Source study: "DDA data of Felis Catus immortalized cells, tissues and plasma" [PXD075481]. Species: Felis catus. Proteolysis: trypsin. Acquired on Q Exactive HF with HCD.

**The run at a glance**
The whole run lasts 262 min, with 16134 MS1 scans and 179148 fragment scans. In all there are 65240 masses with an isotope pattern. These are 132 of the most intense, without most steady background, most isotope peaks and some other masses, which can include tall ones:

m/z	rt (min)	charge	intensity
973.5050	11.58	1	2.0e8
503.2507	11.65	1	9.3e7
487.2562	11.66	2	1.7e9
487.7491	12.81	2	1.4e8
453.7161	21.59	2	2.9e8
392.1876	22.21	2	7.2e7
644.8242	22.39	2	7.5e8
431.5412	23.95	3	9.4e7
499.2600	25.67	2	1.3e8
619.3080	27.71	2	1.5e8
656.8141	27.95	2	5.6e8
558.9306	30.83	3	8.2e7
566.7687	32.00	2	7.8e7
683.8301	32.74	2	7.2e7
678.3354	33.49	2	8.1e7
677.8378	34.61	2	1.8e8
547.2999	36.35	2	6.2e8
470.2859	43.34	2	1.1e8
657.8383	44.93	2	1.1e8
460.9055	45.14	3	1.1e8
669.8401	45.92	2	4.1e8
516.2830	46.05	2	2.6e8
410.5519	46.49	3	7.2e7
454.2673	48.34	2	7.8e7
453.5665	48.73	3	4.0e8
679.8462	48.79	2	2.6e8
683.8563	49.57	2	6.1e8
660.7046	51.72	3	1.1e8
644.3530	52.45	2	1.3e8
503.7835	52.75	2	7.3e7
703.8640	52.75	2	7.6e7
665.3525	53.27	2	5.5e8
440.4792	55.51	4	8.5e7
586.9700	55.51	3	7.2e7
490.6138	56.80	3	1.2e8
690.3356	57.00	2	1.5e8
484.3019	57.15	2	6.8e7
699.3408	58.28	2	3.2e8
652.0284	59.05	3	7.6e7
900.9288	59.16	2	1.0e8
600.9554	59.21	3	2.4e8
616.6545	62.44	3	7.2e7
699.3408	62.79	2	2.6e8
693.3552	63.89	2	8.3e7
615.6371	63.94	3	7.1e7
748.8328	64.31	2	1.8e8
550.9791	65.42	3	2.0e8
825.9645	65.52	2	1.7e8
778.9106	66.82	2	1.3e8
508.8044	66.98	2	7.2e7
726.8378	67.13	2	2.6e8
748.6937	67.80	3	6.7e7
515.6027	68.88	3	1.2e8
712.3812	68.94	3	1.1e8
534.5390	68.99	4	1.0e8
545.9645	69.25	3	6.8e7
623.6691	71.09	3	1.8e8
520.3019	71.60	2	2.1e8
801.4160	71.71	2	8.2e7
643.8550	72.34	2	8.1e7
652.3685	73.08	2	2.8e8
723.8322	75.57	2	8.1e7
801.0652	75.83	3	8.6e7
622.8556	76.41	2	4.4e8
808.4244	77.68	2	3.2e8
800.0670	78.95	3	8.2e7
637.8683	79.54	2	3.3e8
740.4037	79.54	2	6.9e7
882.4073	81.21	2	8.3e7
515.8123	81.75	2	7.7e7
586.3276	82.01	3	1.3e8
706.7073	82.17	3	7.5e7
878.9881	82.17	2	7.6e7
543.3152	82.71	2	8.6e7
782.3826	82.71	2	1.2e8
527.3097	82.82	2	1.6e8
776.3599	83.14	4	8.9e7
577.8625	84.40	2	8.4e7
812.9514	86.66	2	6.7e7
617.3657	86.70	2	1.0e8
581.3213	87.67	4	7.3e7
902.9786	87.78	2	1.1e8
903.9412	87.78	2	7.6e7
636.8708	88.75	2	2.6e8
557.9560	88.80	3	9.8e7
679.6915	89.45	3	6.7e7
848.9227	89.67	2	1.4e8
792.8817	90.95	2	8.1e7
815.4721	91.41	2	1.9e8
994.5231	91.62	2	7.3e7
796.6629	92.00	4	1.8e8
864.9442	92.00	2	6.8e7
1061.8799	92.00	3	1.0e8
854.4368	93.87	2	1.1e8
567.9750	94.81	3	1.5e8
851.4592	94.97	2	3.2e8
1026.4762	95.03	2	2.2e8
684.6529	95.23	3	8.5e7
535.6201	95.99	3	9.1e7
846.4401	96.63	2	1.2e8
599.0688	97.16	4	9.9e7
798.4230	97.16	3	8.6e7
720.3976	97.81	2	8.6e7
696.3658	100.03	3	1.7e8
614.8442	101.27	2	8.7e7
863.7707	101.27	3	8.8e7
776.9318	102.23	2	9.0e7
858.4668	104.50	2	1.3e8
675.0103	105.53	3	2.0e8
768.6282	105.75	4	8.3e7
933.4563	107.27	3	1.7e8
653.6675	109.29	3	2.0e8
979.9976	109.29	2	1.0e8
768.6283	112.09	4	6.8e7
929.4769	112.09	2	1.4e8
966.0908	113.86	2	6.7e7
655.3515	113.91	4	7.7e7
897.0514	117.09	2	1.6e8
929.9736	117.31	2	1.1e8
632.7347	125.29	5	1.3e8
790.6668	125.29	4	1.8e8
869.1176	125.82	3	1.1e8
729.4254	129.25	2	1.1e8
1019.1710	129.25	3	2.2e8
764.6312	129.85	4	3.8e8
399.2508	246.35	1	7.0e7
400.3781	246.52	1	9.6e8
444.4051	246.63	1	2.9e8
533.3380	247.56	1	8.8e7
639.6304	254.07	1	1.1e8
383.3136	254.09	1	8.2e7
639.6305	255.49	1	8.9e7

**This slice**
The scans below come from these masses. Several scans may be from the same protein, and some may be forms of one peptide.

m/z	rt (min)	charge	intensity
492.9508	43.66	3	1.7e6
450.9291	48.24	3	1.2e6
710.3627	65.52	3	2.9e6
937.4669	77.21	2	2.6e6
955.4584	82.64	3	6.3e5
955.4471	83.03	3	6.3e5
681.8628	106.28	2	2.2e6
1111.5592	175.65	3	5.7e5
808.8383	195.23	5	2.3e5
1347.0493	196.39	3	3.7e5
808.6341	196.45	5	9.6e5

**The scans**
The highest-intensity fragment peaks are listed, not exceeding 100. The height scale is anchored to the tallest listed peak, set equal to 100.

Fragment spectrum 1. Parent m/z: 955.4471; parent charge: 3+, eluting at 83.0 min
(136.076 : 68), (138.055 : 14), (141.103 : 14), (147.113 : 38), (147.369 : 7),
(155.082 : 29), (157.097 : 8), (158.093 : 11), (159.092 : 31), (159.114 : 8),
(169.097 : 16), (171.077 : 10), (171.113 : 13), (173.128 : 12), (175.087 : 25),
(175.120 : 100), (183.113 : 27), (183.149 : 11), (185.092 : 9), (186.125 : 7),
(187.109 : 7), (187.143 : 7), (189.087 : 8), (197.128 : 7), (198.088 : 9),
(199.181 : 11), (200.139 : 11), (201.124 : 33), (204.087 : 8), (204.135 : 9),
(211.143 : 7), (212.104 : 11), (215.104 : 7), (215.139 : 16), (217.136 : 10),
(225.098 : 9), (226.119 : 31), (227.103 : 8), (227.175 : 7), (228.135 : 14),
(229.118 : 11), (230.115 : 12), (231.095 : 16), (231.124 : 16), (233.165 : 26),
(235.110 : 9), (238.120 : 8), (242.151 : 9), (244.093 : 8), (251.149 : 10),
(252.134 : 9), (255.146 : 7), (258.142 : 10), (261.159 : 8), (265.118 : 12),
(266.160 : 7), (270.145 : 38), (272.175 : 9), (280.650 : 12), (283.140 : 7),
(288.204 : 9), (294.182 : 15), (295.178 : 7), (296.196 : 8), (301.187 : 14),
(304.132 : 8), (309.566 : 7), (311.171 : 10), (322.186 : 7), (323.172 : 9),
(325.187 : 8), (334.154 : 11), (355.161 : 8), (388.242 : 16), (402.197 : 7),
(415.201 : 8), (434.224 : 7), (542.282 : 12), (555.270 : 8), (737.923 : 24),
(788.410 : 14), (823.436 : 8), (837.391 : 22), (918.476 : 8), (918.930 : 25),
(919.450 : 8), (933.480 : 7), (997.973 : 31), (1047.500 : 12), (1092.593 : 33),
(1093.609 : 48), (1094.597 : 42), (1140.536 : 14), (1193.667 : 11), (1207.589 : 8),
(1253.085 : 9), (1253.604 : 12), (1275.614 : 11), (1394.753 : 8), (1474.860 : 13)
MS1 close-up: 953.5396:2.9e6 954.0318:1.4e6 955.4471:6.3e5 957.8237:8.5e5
Possible identities:
1. DFPGPAGEVSAYGPGAVSTAMVQDGDGRR, 0.90
Fragment annotation: imm. Y = 136.076, y1-NH3 = 158.093, y1 = 175.120, int. GPG = 212.104, int. GPA = 226.119, int. GAV = 228.135, a2 = 235.110, y4++ = 252.134, y5++ = 280.650, int. GPAG = 283.140, int. TAM = 304.132, int. PGPA = 323.172, int. PGAV = 325.187, int. PAGE = 355.161, y3 = 388.242, y7++ = 402.197, y5-H2O = 542.282, y17++ = 837.391, y18++ = 918.930, y20++ = 997.973, y21++ = 1047.500, y23++ = 1140.536, y26++ = 1253.085

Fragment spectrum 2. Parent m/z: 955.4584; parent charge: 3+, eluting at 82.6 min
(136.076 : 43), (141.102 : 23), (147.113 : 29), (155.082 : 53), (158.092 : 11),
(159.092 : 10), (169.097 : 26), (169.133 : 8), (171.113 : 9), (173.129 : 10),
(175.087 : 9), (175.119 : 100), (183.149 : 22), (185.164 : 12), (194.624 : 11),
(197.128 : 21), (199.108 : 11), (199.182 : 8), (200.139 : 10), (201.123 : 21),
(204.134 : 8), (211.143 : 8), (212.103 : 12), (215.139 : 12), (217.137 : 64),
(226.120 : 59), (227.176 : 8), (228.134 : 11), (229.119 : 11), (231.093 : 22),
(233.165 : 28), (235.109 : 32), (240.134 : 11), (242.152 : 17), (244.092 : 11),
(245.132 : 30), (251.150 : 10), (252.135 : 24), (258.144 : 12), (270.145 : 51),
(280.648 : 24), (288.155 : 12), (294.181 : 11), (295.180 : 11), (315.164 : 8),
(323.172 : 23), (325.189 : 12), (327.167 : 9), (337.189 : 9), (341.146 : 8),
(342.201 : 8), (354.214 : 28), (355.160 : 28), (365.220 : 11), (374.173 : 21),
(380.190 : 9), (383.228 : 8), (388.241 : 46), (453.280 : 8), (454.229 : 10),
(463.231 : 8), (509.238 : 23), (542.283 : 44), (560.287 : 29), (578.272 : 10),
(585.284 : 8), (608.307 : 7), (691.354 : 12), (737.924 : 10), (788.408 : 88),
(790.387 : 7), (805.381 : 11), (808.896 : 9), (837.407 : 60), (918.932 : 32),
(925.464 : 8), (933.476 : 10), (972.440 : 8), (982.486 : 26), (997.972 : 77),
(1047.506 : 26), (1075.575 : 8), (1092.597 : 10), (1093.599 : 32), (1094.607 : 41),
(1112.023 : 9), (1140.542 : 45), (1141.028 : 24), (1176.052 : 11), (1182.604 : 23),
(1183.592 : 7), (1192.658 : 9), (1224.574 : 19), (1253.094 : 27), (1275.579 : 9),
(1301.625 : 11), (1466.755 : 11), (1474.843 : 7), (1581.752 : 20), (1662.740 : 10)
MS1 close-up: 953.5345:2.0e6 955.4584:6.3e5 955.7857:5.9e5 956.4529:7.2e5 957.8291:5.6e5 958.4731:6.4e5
The same precursor as scan 1 and at about the same time. Shared peaks include that scan's y4++, y5++, y17++, y18++, y20++, y21++, y23++ and y26++.
Possible identities:
1. DFPGPAGEVSAYGPGAVSTAMVQDGDGRR, 0.99
Fragment annotation: imm. Y = 136.076, y1-NH3 = 158.092, y1 = 175.119, y3++ = 194.624, int. GPG = 212.103, int. GPA = 226.120, int. GAV = 228.134, a2 = 235.109, int. VSA-H2O = 240.134, y4++ = 252.135, int. VSA = 258.144, int. VST-H2O = 270.145, y5++ = 280.648, int. VST = 288.155, int. GAVS = 315.164, int. PGPA = 323.172, int. PGAV = 325.189, int. PAGE = 355.160, int. PGPAG = 380.190, y3 = 388.241, int. PAGEV = 454.229, int. PGPAGE = 509.238, y5-H2O = 542.283, y5 = 560.287, y16++ = 808.896, y17++ = 837.407, y18++ = 918.932, y20++ = 997.972, y21++ = 1047.506, y22++ = 1112.023, y23++ = 1140.542, y24++ = 1176.052, y25++ = 1224.574, y26++ = 1253.094, y12-NH3 = 1275.579, y27++ = 1301.625

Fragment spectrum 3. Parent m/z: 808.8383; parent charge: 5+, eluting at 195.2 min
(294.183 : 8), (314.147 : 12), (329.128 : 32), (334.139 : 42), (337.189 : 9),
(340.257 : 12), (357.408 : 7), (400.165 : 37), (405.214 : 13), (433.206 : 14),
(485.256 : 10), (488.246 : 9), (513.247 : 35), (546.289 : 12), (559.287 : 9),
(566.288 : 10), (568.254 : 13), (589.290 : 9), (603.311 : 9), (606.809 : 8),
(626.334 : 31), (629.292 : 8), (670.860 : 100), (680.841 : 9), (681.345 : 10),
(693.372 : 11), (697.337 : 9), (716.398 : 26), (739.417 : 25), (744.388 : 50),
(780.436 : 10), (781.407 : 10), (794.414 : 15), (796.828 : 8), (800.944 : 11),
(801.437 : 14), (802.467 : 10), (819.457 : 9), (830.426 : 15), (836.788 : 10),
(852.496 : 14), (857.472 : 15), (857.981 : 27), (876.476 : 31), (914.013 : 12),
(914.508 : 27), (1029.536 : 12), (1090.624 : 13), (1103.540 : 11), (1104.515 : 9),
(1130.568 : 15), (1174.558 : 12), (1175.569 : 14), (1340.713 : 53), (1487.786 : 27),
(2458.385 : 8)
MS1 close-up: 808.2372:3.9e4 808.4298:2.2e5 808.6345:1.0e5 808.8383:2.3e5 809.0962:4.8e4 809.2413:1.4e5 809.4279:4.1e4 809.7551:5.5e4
Possible identities:
1. FADVLGLEEEALGSVPAPAC(cam)ALLLLFPLTAQHENFRK selected as M+3, 0.90
Fragment annotation: int. PAC(cam) = 329.128, b3 = 334.139, int. PAPA = 337.189, int. LLL = 340.257, int. APAC(cam) = 400.165, a4 = 405.214, b4 = 433.206, int. PAC(cam)AL = 513.247, b5 = 546.289, int. PAPAC(cam)A = 568.254, b6 = 603.311, int. PAC(cam)ALL = 626.334, y11++ = 670.860, y5 = 693.372, b7 = 716.398, y12++ = 744.388, y20+++ = 780.436, y13++ = 800.944, y6 = 830.426, y14++ = 857.472, y14++ isotope = 857.981, y15++ = 914.013, y15++ isotope = 914.508, y8 = 1029.536, b10 = 1103.540, y9 = 1130.568, b11 = 1174.558, b11 isotope = 1175.569, y11 = 1340.713, y12 = 1487.786

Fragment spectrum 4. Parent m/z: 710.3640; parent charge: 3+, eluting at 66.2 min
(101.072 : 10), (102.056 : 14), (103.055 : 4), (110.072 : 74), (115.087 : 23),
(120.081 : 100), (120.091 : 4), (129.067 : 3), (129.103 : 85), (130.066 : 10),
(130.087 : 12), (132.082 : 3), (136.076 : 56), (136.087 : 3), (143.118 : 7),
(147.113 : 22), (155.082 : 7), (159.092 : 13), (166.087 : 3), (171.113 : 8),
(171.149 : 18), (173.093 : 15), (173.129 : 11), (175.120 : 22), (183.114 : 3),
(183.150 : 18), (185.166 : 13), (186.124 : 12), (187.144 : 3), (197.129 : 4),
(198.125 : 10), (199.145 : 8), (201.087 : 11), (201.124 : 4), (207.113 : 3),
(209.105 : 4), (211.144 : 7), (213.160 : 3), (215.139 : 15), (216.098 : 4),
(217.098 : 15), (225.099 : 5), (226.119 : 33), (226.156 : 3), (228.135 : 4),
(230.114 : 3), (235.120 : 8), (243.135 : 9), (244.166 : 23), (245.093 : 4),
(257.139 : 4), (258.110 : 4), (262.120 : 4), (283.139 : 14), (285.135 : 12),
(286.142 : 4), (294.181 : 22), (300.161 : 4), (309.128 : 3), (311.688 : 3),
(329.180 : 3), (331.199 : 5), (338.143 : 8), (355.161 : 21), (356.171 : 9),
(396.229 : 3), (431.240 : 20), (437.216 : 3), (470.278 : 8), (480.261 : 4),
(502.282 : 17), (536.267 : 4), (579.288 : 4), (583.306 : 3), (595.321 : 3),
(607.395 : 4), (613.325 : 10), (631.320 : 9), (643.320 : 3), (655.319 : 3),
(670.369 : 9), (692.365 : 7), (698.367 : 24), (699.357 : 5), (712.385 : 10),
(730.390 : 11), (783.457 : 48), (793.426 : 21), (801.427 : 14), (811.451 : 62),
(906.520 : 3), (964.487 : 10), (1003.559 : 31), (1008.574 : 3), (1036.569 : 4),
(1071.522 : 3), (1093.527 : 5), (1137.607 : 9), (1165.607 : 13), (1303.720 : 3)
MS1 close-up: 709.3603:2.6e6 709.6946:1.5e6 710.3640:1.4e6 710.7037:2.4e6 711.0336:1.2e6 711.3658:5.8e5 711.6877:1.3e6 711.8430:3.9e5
Possible identities:
1. VVDRPMLPQEYAVEAHFK, 0.99
Fragment annotation: imm. Q = 101.072, imm. E = 102.056, imm. H = 110.072, imm. F = 120.081, y1-H2O = 129.103, y1-NH3 = 130.087, imm. Y = 136.076, int. AV-CO = 143.118, y1 = 147.113, int. AV = 171.113, a2 = 171.149, int. EA-CO = 173.093, int. LP-CO = 183.150, int. PQ-CO = 198.125, b2 = 199.145, int. EA = 201.087, int. AH = 209.105, int. LP = 211.144, int. PQ = 226.119, int. QE-CO = 230.114, int. HF-CO = 257.139, int. QE = 258.110, int. HF = 285.135, y2 = 294.181, int. PQE = 355.161, int. AHF = 356.171, y3 = 431.240, int. VEAH = 437.216, b4 = 470.278, y4 = 502.282, b10++ = 583.306, y5 = 631.320, a6 = 670.369, b6 = 698.367, y6-H2O = 712.385, y6 = 730.390, a7 = 783.457, y7 = 801.427, b7 = 811.451, y8 = 964.487, a9 = 1008.574, b9 = 1036.569, y9 = 1093.527, a10 = 1137.607, b10 = 1165.607

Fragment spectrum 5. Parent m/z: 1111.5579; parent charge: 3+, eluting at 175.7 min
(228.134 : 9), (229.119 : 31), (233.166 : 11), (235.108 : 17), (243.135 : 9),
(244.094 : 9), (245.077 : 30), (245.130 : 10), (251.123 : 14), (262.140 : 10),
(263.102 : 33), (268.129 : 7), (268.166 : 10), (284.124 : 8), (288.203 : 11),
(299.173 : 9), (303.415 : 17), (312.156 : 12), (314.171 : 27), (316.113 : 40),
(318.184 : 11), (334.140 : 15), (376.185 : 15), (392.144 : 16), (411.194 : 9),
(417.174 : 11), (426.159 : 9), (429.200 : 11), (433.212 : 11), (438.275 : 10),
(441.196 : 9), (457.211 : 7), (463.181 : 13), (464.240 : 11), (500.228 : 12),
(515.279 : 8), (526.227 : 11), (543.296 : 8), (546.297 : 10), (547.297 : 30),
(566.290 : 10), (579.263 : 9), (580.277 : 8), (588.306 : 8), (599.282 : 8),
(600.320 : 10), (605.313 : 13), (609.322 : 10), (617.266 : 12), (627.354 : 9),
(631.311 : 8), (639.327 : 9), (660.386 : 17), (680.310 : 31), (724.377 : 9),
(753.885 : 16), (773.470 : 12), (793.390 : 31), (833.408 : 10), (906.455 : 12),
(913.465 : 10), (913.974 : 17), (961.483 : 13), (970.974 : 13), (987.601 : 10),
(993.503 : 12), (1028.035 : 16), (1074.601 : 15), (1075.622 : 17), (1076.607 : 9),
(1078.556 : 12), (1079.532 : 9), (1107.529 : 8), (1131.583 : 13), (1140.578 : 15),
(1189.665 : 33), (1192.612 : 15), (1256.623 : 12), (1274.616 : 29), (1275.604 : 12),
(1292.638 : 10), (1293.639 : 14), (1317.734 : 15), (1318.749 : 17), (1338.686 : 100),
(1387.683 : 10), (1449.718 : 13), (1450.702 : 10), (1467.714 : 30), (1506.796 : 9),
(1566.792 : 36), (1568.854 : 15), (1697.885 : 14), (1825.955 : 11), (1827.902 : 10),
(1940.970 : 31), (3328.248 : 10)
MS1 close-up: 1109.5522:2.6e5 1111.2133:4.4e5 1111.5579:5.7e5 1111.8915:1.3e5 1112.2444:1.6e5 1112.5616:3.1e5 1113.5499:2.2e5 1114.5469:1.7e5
Possible identities:
1. KSTMVAQSQIGFIDFIVEPTFSLLTDSTEK, 0.99
Fragment annotation: b3-H2O = 299.173, int. IGF = 318.184, int. FID = 376.185, y4 = 464.240, b5 = 547.297, b11++ = 566.290, y5 = 579.263, b6-H2O = 600.320, b12-NH3++ = 631.311, y6 = 680.310, b14++ = 753.885, y7 = 793.390, b8 = 833.408, y16++ = 913.974, b9 = 961.483, y9 = 993.503, y18++ = 1028.035, b11 = 1131.583, y10 = 1140.578, y12 = 1338.686, y13-H2O = 1449.718, y13-NH3 = 1450.702, y13 = 1467.714, y14 = 1566.792

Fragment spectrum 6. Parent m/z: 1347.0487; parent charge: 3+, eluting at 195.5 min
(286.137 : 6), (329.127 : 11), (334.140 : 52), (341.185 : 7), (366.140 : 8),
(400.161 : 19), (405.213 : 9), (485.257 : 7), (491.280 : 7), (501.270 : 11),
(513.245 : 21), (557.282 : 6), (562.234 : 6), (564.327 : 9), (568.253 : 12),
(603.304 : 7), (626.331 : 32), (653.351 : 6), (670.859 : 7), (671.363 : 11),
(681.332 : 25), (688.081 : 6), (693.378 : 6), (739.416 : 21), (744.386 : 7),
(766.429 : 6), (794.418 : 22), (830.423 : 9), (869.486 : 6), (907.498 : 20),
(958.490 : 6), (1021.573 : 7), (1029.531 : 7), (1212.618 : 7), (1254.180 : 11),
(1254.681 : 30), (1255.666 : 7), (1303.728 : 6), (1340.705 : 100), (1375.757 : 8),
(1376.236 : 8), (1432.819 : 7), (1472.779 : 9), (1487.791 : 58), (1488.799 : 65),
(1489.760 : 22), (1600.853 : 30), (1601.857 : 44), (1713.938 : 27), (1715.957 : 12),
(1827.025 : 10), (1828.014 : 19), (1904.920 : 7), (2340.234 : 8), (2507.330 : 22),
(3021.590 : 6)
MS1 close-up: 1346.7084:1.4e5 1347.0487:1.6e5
Possible identities:
1. FADVLGLEEEALGSVPAPAC(cam)ALLLLFPLTAQHENFRK selected as M+2, 0.90
Fragment annotation: int. PAC(cam) = 329.127, b3 = 334.140, int. PAC(cam)AL = 513.245, y9-NH3++ = 557.282, y4 = 564.327, int. PAPAC(cam)A = 568.253, b6 = 603.304, int. PAC(cam)ALL = 626.331, y11++ = 670.859, y11++ isotope = 671.363, y5 = 693.378, y12++ = 744.386, y6 = 830.423, y7 = 958.490, y8 = 1029.531, y22++ = 1254.180, y22++ isotope = 1254.681, y23++ = 1303.728, y11 = 1340.705, y25++ = 1375.757, y12 = 1487.791, y12 isotope = 1488.799, y13 = 1600.853, y13 isotope = 1601.857, y14 = 1713.938, y15 = 1827.025, y15 isotope = 1828.014, y22 = 2507.330

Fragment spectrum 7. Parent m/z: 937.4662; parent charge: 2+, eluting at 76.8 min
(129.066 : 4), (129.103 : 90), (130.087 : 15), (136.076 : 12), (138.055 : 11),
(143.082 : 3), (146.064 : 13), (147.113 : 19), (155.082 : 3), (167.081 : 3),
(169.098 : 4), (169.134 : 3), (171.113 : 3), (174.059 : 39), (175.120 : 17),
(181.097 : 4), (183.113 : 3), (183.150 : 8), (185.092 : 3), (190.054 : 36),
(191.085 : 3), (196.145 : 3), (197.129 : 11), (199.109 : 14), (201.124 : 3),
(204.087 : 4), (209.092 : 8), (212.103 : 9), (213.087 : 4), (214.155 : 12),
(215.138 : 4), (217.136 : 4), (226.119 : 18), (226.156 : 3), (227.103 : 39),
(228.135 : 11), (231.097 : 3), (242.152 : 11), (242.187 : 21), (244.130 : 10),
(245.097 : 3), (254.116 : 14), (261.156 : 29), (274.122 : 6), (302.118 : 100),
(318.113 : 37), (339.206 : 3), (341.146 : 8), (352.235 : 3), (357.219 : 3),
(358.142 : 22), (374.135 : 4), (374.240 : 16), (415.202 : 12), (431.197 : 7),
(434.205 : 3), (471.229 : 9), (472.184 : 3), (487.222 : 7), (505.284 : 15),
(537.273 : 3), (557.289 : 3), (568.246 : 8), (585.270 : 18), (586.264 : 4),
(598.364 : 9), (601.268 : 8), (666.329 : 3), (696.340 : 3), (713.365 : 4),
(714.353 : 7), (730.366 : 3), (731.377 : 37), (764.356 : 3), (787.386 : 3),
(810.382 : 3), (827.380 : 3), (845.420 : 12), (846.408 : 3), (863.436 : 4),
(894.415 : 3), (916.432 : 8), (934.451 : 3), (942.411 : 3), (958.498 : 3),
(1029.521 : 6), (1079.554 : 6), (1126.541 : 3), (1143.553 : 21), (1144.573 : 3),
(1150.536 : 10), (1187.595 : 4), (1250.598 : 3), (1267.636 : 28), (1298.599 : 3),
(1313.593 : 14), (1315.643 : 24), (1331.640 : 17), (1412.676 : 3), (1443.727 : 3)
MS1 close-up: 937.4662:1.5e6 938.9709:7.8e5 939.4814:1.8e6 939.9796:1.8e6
Possible identities:
1. (ac)-MQLKPM(ox)EINPEMLNK, 0.90
2. (ac)-M(ox)QLKPMEINPEMLNK, 0.10
Fragment annotation (first sequence): y1-H2O = 129.103, y1-NH3 = 130.087, a1 = 146.064, y1 = 147.113, b1 = 174.059, y2-NH3 = 244.130, y2 = 261.156, a2 = 274.122, b2 = 302.118, int. NPE = 341.146, y3-NH3 = 357.219, int. PEM = 358.142, y3 = 374.240, b3 = 415.202, int. PEML = 471.229, int. NPEM = 472.184, int. PM(ox)EI = 487.222, y4 = 505.284, int. PEMLN = 585.270, int. PM(ox)EIN = 601.268, y11++ = 666.329, y6-H2O = 713.365, y6-NH3 = 714.353, y12++ = 730.366, y6 = 731.377, b6 = 787.386, y7 = 845.420, b7 = 916.432, y8 = 958.498, b8 = 1029.521, b9-CH4SO = 1079.554, b9-NH3 = 1126.541, b9 = 1143.553, y11-CH4SO = 1267.636, y11 = 1331.640

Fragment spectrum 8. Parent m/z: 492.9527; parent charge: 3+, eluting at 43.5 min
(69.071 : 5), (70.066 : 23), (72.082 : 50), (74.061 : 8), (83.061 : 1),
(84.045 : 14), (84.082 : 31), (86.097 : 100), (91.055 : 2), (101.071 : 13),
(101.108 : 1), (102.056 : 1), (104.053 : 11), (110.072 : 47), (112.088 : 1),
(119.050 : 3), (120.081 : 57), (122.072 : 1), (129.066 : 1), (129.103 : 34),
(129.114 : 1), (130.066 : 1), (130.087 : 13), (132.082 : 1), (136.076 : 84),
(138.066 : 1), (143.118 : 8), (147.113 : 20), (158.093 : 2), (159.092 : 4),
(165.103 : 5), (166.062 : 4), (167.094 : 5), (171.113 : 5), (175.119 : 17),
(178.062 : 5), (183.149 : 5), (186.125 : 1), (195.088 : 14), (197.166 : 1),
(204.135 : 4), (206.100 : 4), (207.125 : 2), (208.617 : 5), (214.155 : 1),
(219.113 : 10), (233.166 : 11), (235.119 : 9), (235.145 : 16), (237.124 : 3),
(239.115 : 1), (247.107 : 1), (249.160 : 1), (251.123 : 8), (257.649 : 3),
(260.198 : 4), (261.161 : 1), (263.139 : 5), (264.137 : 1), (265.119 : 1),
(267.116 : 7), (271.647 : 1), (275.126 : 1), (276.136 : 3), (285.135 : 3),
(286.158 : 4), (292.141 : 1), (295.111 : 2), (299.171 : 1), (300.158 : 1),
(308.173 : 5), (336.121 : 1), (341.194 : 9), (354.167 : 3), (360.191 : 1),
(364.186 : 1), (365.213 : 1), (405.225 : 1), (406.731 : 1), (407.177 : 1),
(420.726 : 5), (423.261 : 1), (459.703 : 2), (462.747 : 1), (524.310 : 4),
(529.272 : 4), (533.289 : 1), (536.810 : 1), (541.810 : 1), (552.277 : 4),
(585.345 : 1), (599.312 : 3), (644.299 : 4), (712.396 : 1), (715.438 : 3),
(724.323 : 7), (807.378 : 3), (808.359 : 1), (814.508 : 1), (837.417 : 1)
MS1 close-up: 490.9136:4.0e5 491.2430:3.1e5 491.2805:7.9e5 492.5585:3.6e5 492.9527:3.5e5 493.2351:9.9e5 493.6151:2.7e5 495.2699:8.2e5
Possible identities:
1. IGHPHGLQITYLK, 0.99
Fragment annotation: imm. P = 70.066, y1++ = 74.061, imm. Q-NH3 = 84.045, imm. K-NH3 = 84.082, imm. L/I = 86.097, imm. Q = 101.071, imm. K = 101.108, imm. H = 110.072, y1-H2O = 129.103, y1-NH3 = 130.087, imm. Y = 136.076, a2 = 143.118, y1 = 147.113, int. GH-CO = 167.094, b2 = 171.113, int. GH = 195.088, int. HP-CO = 207.125, int. HP = 235.119, int. TY-CO = 237.124, int. TY-H2O = 247.107, y2 = 260.198, int. TY = 265.119, b5++ = 271.647, int. GHP = 292.141, int. GLQ = 299.171, b6++ = 300.158, b3 = 308.173, b4 = 405.225, b8++ = 420.726, y3 = 423.261, y4 = 524.310, int. PHGLQ = 533.289, y9++ = 536.810, y10++ = 585.345, b6 = 599.312, b7 = 712.396

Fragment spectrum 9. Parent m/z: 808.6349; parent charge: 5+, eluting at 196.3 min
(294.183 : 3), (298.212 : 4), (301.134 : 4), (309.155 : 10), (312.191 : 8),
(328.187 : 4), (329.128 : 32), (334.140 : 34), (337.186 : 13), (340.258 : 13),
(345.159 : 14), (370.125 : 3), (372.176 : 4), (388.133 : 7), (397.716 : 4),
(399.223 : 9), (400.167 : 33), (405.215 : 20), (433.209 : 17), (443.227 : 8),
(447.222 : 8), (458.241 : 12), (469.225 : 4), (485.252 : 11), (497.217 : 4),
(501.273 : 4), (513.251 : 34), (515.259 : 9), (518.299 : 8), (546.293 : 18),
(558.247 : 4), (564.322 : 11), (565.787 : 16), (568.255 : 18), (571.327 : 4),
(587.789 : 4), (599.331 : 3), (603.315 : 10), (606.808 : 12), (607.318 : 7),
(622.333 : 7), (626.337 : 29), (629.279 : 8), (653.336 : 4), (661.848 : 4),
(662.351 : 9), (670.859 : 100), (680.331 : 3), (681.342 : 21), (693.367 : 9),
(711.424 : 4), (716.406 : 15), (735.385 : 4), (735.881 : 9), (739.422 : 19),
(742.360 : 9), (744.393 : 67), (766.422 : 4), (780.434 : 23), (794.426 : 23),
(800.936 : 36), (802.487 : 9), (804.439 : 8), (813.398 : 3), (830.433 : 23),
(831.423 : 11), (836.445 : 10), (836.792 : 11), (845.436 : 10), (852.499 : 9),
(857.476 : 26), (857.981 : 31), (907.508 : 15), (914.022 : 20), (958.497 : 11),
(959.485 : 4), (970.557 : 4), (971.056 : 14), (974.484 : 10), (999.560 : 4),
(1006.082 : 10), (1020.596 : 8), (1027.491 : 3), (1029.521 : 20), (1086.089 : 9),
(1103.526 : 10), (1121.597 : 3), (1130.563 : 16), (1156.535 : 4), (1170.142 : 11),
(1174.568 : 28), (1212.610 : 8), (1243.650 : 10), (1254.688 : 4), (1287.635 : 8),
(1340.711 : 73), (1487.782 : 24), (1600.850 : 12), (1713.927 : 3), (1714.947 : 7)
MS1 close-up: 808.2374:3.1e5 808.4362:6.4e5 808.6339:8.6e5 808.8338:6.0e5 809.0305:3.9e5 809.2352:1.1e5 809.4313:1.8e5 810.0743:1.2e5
Possible identities:
1. FADVLGLEEEALGSVPAPAC(cam)ALLLLFPLTAQHENFRK selected as M+2, 0.99
Fragment annotation: int. PLT-H2O = 294.183, int. ALL = 298.212, int. PLT = 312.191, int. DVL = 328.187, int. PAC(cam) = 329.128, b3 = 334.140, int. PAPA = 337.186, int. LLL = 340.258, int. C(cam)AL = 345.159, int. EEE-H2O = 370.125, int. LEE = 372.176, int. EEE = 388.133, int. ADVL = 399.223, int. APAC(cam) = 400.167, a4 = 405.215, b4 = 433.209, int. C(cam)ALL = 458.241, int. PAPAC(cam) = 497.217, int. PAC(cam)AL = 513.251, y8++ = 515.259, a5 = 518.299, b5 = 546.293, y4 = 564.322, y9++ = 565.787, int. PAPAC(cam)A = 568.255, b6 = 603.315, y10++ = 622.333, int. PAC(cam)ALL = 626.337, y11-H2O++ = 661.848, y11-NH3++ = 662.351, y11++ = 670.859, y5 = 693.367, b7 = 716.406, y12-H2O++ = 735.385, y12-NH3++ = 735.881, y12++ = 744.393, y20+++ = 780.434, y13++ = 800.936, y6-NH3 = 813.398, y6 = 830.433, y22+++ = 836.445, b8 = 845.436, y14++ = 857.476, y14++ isotope = 857.981, y15++ = 914.022, y7 = 958.497, y16++ = 970.557, y16++ isotope = 971.056, b9 = 974.484, y17++ = 1006.082, y8 = 1029.521, y18++ = 1086.089, b10 = 1103.526, y19++ = 1121.597, y9 = 1130.563, b11-H2O = 1156.535, y20++ = 1170.142, b11 = 1174.568, y10 = 1243.650, b12 = 1287.635, y11 = 1340.711, y12 = 1487.782, y13 = 1600.850, y14 = 1713.927

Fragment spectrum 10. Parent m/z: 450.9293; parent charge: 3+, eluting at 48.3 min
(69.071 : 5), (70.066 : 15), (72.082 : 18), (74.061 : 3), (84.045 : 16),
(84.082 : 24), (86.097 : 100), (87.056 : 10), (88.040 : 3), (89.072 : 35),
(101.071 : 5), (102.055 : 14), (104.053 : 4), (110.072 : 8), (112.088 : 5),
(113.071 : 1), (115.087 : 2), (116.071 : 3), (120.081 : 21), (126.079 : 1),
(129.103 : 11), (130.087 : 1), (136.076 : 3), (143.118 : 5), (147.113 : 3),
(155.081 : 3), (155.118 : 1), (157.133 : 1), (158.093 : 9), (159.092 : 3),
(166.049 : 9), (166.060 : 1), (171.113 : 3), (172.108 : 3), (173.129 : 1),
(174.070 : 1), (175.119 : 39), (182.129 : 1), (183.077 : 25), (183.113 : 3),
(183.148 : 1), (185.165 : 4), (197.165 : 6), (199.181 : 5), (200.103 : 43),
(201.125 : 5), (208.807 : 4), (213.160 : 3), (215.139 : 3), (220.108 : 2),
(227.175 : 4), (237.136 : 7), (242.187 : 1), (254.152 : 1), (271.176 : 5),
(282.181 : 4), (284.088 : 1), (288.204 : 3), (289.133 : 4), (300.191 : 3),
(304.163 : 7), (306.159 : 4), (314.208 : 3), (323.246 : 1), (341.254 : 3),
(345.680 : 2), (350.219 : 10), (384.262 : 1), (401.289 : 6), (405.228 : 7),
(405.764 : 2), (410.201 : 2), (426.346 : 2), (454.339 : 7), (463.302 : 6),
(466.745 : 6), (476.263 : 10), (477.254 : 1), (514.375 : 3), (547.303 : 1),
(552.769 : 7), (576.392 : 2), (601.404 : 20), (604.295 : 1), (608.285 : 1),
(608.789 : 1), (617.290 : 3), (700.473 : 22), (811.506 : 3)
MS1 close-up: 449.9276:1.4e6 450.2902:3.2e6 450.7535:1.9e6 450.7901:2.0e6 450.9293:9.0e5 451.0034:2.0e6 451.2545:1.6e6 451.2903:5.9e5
Possible identities:
1. VHILINNAAVMR, 0.99
Fragment annotation: imm. V = 72.082, imm. L/I = 86.097, imm. N = 87.056, imm. M = 104.053, imm. H = 110.072, imm. R-NH3 = 112.088, y1-NH3 = 158.093, y1 = 175.119, b2 = 237.136, y2-NH3 = 289.133, y2 = 306.159, b3 = 350.219, y3 = 405.228, b4 = 463.302, y4 = 476.263, y5 = 547.303, b5 = 576.392

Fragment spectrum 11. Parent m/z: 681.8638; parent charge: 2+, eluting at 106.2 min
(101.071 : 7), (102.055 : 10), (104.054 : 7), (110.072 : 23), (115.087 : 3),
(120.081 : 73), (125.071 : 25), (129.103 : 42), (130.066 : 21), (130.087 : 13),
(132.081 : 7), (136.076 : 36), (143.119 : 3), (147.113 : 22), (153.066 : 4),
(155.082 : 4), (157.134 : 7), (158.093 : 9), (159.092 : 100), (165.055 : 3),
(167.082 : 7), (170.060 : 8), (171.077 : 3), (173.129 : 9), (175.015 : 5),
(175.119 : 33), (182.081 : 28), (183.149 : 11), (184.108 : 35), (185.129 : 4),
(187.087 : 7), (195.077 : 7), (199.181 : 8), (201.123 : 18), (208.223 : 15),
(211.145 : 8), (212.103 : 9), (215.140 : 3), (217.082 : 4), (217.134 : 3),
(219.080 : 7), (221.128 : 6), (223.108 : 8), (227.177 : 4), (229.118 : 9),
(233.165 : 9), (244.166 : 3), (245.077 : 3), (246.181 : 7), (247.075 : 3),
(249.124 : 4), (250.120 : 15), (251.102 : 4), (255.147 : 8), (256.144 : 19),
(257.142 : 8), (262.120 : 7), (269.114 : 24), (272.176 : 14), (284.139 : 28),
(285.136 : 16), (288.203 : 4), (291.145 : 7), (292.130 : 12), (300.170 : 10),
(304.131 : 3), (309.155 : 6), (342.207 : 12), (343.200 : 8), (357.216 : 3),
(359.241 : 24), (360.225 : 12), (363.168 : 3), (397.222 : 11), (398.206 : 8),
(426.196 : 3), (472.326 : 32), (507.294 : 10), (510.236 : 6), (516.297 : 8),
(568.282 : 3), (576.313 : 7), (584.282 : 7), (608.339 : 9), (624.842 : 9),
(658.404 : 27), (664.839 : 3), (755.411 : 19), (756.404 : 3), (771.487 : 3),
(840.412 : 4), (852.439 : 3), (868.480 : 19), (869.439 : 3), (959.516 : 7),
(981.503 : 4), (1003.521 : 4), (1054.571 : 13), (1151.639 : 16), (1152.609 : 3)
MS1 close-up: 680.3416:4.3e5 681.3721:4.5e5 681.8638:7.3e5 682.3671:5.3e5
Possible identities:
1. NPPWLFTFNVK, 0.99
Fragment annotation: imm. F = 120.081, y1-H2O = 129.103, y1-NH3 = 130.087, y1 = 147.113, imm. W = 159.092, a2 = 184.108, b2-NH3 = 195.077, b2 = 212.103, y2 = 246.181, b3-H2O = 291.145, b3-NH3 = 292.130, b3 = 309.155, y3-NH3 = 343.200, y3 = 360.225, int. TFN = 363.168, int. PWL = 397.222, y4 = 507.294, int. FTFN = 510.236, y9++ = 576.313, y5 = 608.339, y10++ = 624.842, y6 = 755.411, y7 = 868.480, b8 = 1003.521, y8 = 1054.571, y9 = 1151.639

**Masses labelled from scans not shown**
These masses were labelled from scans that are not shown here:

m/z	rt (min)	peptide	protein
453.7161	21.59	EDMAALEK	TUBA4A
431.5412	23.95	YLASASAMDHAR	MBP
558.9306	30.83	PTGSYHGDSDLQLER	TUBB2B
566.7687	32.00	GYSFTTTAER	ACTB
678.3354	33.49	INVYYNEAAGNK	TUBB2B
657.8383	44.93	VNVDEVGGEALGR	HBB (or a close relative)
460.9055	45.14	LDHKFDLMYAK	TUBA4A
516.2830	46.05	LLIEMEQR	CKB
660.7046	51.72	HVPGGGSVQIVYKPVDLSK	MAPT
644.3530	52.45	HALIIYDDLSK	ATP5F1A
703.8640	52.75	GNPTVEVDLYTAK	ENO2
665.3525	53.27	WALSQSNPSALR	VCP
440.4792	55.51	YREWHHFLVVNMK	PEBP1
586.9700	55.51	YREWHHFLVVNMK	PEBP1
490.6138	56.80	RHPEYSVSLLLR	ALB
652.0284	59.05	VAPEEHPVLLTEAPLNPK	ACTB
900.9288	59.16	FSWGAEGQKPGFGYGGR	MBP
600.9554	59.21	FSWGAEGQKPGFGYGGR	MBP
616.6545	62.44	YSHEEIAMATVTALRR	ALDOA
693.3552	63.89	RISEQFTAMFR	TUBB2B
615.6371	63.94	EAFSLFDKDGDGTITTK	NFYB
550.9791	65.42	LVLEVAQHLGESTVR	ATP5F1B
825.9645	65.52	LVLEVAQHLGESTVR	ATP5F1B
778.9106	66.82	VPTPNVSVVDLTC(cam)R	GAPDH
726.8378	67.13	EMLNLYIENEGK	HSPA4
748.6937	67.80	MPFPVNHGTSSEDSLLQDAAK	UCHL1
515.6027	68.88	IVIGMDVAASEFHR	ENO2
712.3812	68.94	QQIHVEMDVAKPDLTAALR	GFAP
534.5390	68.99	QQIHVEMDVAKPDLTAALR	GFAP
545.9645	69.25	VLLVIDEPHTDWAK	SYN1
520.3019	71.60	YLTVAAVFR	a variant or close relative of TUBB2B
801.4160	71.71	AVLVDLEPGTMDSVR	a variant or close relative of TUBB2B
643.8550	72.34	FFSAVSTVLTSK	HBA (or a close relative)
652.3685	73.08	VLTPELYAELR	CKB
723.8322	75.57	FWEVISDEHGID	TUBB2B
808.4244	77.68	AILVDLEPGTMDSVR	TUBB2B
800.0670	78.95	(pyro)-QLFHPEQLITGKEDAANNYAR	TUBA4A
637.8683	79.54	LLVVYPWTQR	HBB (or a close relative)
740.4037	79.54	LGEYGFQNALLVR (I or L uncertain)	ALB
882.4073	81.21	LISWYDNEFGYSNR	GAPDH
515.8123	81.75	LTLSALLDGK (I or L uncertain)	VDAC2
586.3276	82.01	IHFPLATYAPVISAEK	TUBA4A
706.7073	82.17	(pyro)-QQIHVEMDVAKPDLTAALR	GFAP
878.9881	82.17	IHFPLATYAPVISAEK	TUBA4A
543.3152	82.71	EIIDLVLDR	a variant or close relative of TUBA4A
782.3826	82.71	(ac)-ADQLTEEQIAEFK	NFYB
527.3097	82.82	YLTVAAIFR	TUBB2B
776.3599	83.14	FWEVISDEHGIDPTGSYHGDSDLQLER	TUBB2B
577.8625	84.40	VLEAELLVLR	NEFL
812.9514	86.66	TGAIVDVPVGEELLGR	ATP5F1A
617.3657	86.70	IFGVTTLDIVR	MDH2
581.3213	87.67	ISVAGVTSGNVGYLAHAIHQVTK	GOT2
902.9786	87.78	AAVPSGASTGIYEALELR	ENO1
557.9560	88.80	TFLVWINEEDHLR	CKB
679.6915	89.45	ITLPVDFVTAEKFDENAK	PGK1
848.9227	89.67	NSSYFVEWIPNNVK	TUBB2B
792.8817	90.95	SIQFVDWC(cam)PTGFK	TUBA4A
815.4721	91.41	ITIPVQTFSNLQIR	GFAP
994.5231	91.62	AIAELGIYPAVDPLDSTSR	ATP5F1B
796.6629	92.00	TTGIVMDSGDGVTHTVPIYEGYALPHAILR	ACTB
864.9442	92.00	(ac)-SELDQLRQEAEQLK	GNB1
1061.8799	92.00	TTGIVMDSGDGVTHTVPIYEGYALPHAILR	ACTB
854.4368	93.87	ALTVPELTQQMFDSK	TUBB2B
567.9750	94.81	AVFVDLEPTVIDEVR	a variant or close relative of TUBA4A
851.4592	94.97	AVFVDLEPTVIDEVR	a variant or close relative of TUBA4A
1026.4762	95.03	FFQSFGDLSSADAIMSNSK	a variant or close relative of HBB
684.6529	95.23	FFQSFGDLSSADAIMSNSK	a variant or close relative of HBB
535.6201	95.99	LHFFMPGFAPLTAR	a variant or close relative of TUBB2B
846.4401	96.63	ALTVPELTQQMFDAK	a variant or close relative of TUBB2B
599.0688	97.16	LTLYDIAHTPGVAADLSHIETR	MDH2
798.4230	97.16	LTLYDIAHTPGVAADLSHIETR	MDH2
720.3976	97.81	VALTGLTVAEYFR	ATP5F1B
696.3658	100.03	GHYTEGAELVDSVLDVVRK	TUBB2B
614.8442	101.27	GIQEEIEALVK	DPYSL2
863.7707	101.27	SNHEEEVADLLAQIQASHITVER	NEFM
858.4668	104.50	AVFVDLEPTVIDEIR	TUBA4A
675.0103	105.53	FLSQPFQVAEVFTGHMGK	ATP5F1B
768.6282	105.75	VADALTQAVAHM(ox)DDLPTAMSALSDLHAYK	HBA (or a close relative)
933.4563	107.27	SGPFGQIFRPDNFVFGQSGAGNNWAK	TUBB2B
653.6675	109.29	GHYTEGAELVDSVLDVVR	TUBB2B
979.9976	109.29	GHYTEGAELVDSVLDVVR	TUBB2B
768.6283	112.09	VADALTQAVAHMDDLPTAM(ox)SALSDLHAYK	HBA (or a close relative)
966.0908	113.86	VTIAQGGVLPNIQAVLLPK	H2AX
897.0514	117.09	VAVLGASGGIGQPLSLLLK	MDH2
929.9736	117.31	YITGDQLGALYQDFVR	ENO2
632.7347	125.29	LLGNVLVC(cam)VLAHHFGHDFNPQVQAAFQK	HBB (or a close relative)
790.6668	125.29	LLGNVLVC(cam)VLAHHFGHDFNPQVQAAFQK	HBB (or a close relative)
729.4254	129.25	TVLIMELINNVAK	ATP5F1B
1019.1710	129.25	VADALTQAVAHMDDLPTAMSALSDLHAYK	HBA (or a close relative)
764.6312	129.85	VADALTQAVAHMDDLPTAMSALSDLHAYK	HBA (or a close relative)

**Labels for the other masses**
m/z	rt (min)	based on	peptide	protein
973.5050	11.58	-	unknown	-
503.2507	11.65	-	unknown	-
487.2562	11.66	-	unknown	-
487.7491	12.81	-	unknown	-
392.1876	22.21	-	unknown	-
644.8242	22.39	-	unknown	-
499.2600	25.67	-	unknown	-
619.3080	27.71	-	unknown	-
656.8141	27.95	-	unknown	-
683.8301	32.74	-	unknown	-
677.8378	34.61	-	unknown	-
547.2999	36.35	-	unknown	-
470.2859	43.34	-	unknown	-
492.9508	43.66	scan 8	IGHPHGLQITYLK	ADAP1
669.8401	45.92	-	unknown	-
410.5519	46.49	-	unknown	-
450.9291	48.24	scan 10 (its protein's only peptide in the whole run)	VHILINNAAVMR	RDH13 (rests on one peptide)
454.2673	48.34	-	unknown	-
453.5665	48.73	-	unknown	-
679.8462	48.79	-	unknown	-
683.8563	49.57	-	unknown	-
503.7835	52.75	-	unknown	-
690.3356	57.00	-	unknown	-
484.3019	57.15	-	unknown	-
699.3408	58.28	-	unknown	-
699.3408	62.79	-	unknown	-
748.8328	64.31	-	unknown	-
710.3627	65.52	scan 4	VVDRPMLPQEYAVEAHFK	ADAP1
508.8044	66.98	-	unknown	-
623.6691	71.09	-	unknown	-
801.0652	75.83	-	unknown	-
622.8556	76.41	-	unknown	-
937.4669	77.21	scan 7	(ac)-MQLKPM(ox)EINPEMLNK (site uncertain)	UCHL1
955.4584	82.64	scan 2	DFPGPAGEVSAYGPGAVSTAMVQDGDGRR	EPB41L2
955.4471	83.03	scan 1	DFPGPAGEVSAYGPGAVSTAMVQDGDGRR	EPB41L2
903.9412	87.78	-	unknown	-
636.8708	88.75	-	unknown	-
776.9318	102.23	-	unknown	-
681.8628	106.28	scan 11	NPPWLFTFNVK	EPB41L2
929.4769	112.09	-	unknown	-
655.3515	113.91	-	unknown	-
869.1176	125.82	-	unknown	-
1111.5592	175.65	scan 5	KSTMVAQSQIGFIDFIVEPTFSLLTDSTEK	PDE1A
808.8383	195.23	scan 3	FADVLGLEEEALGSVPAPAC(cam)ALLLLFPLTAQHENFRK selected as M+3	UCHL1
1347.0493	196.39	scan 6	FADVLGLEEEALGSVPAPAC(cam)ALLLLFPLTAQHENFRK selected as M+2	UCHL1
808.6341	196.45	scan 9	FADVLGLEEEALGSVPAPAC(cam)ALLLLFPLTAQHENFRK selected as M+2	UCHL1
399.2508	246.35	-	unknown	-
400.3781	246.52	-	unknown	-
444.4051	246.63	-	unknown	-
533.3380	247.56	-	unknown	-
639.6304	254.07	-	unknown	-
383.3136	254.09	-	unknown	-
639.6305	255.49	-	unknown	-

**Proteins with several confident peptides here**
- Scans 1, 2 and 11: 2 peptides of FERM domain-containing protein (EPB41L2, A0ABI7X4X9). These scans cover residues 276-286 and 557-585 of its 1049 residues.
- Scans 3, 6, 7 and 9: 2 peptides of Ubiquitin carboxyl-terminal hydrolase (UCHL1, A0ABI7ZPN9). These scans cover residues 125-139 and 152-188 of its 347 residues.
- Scans 4 and 8: 2 peptides of ArfGAP with dual PH domains 1 (ADAP1, A0ABI7W9W0). These scans cover residues 256-268 and 421-438 of its 441 residues.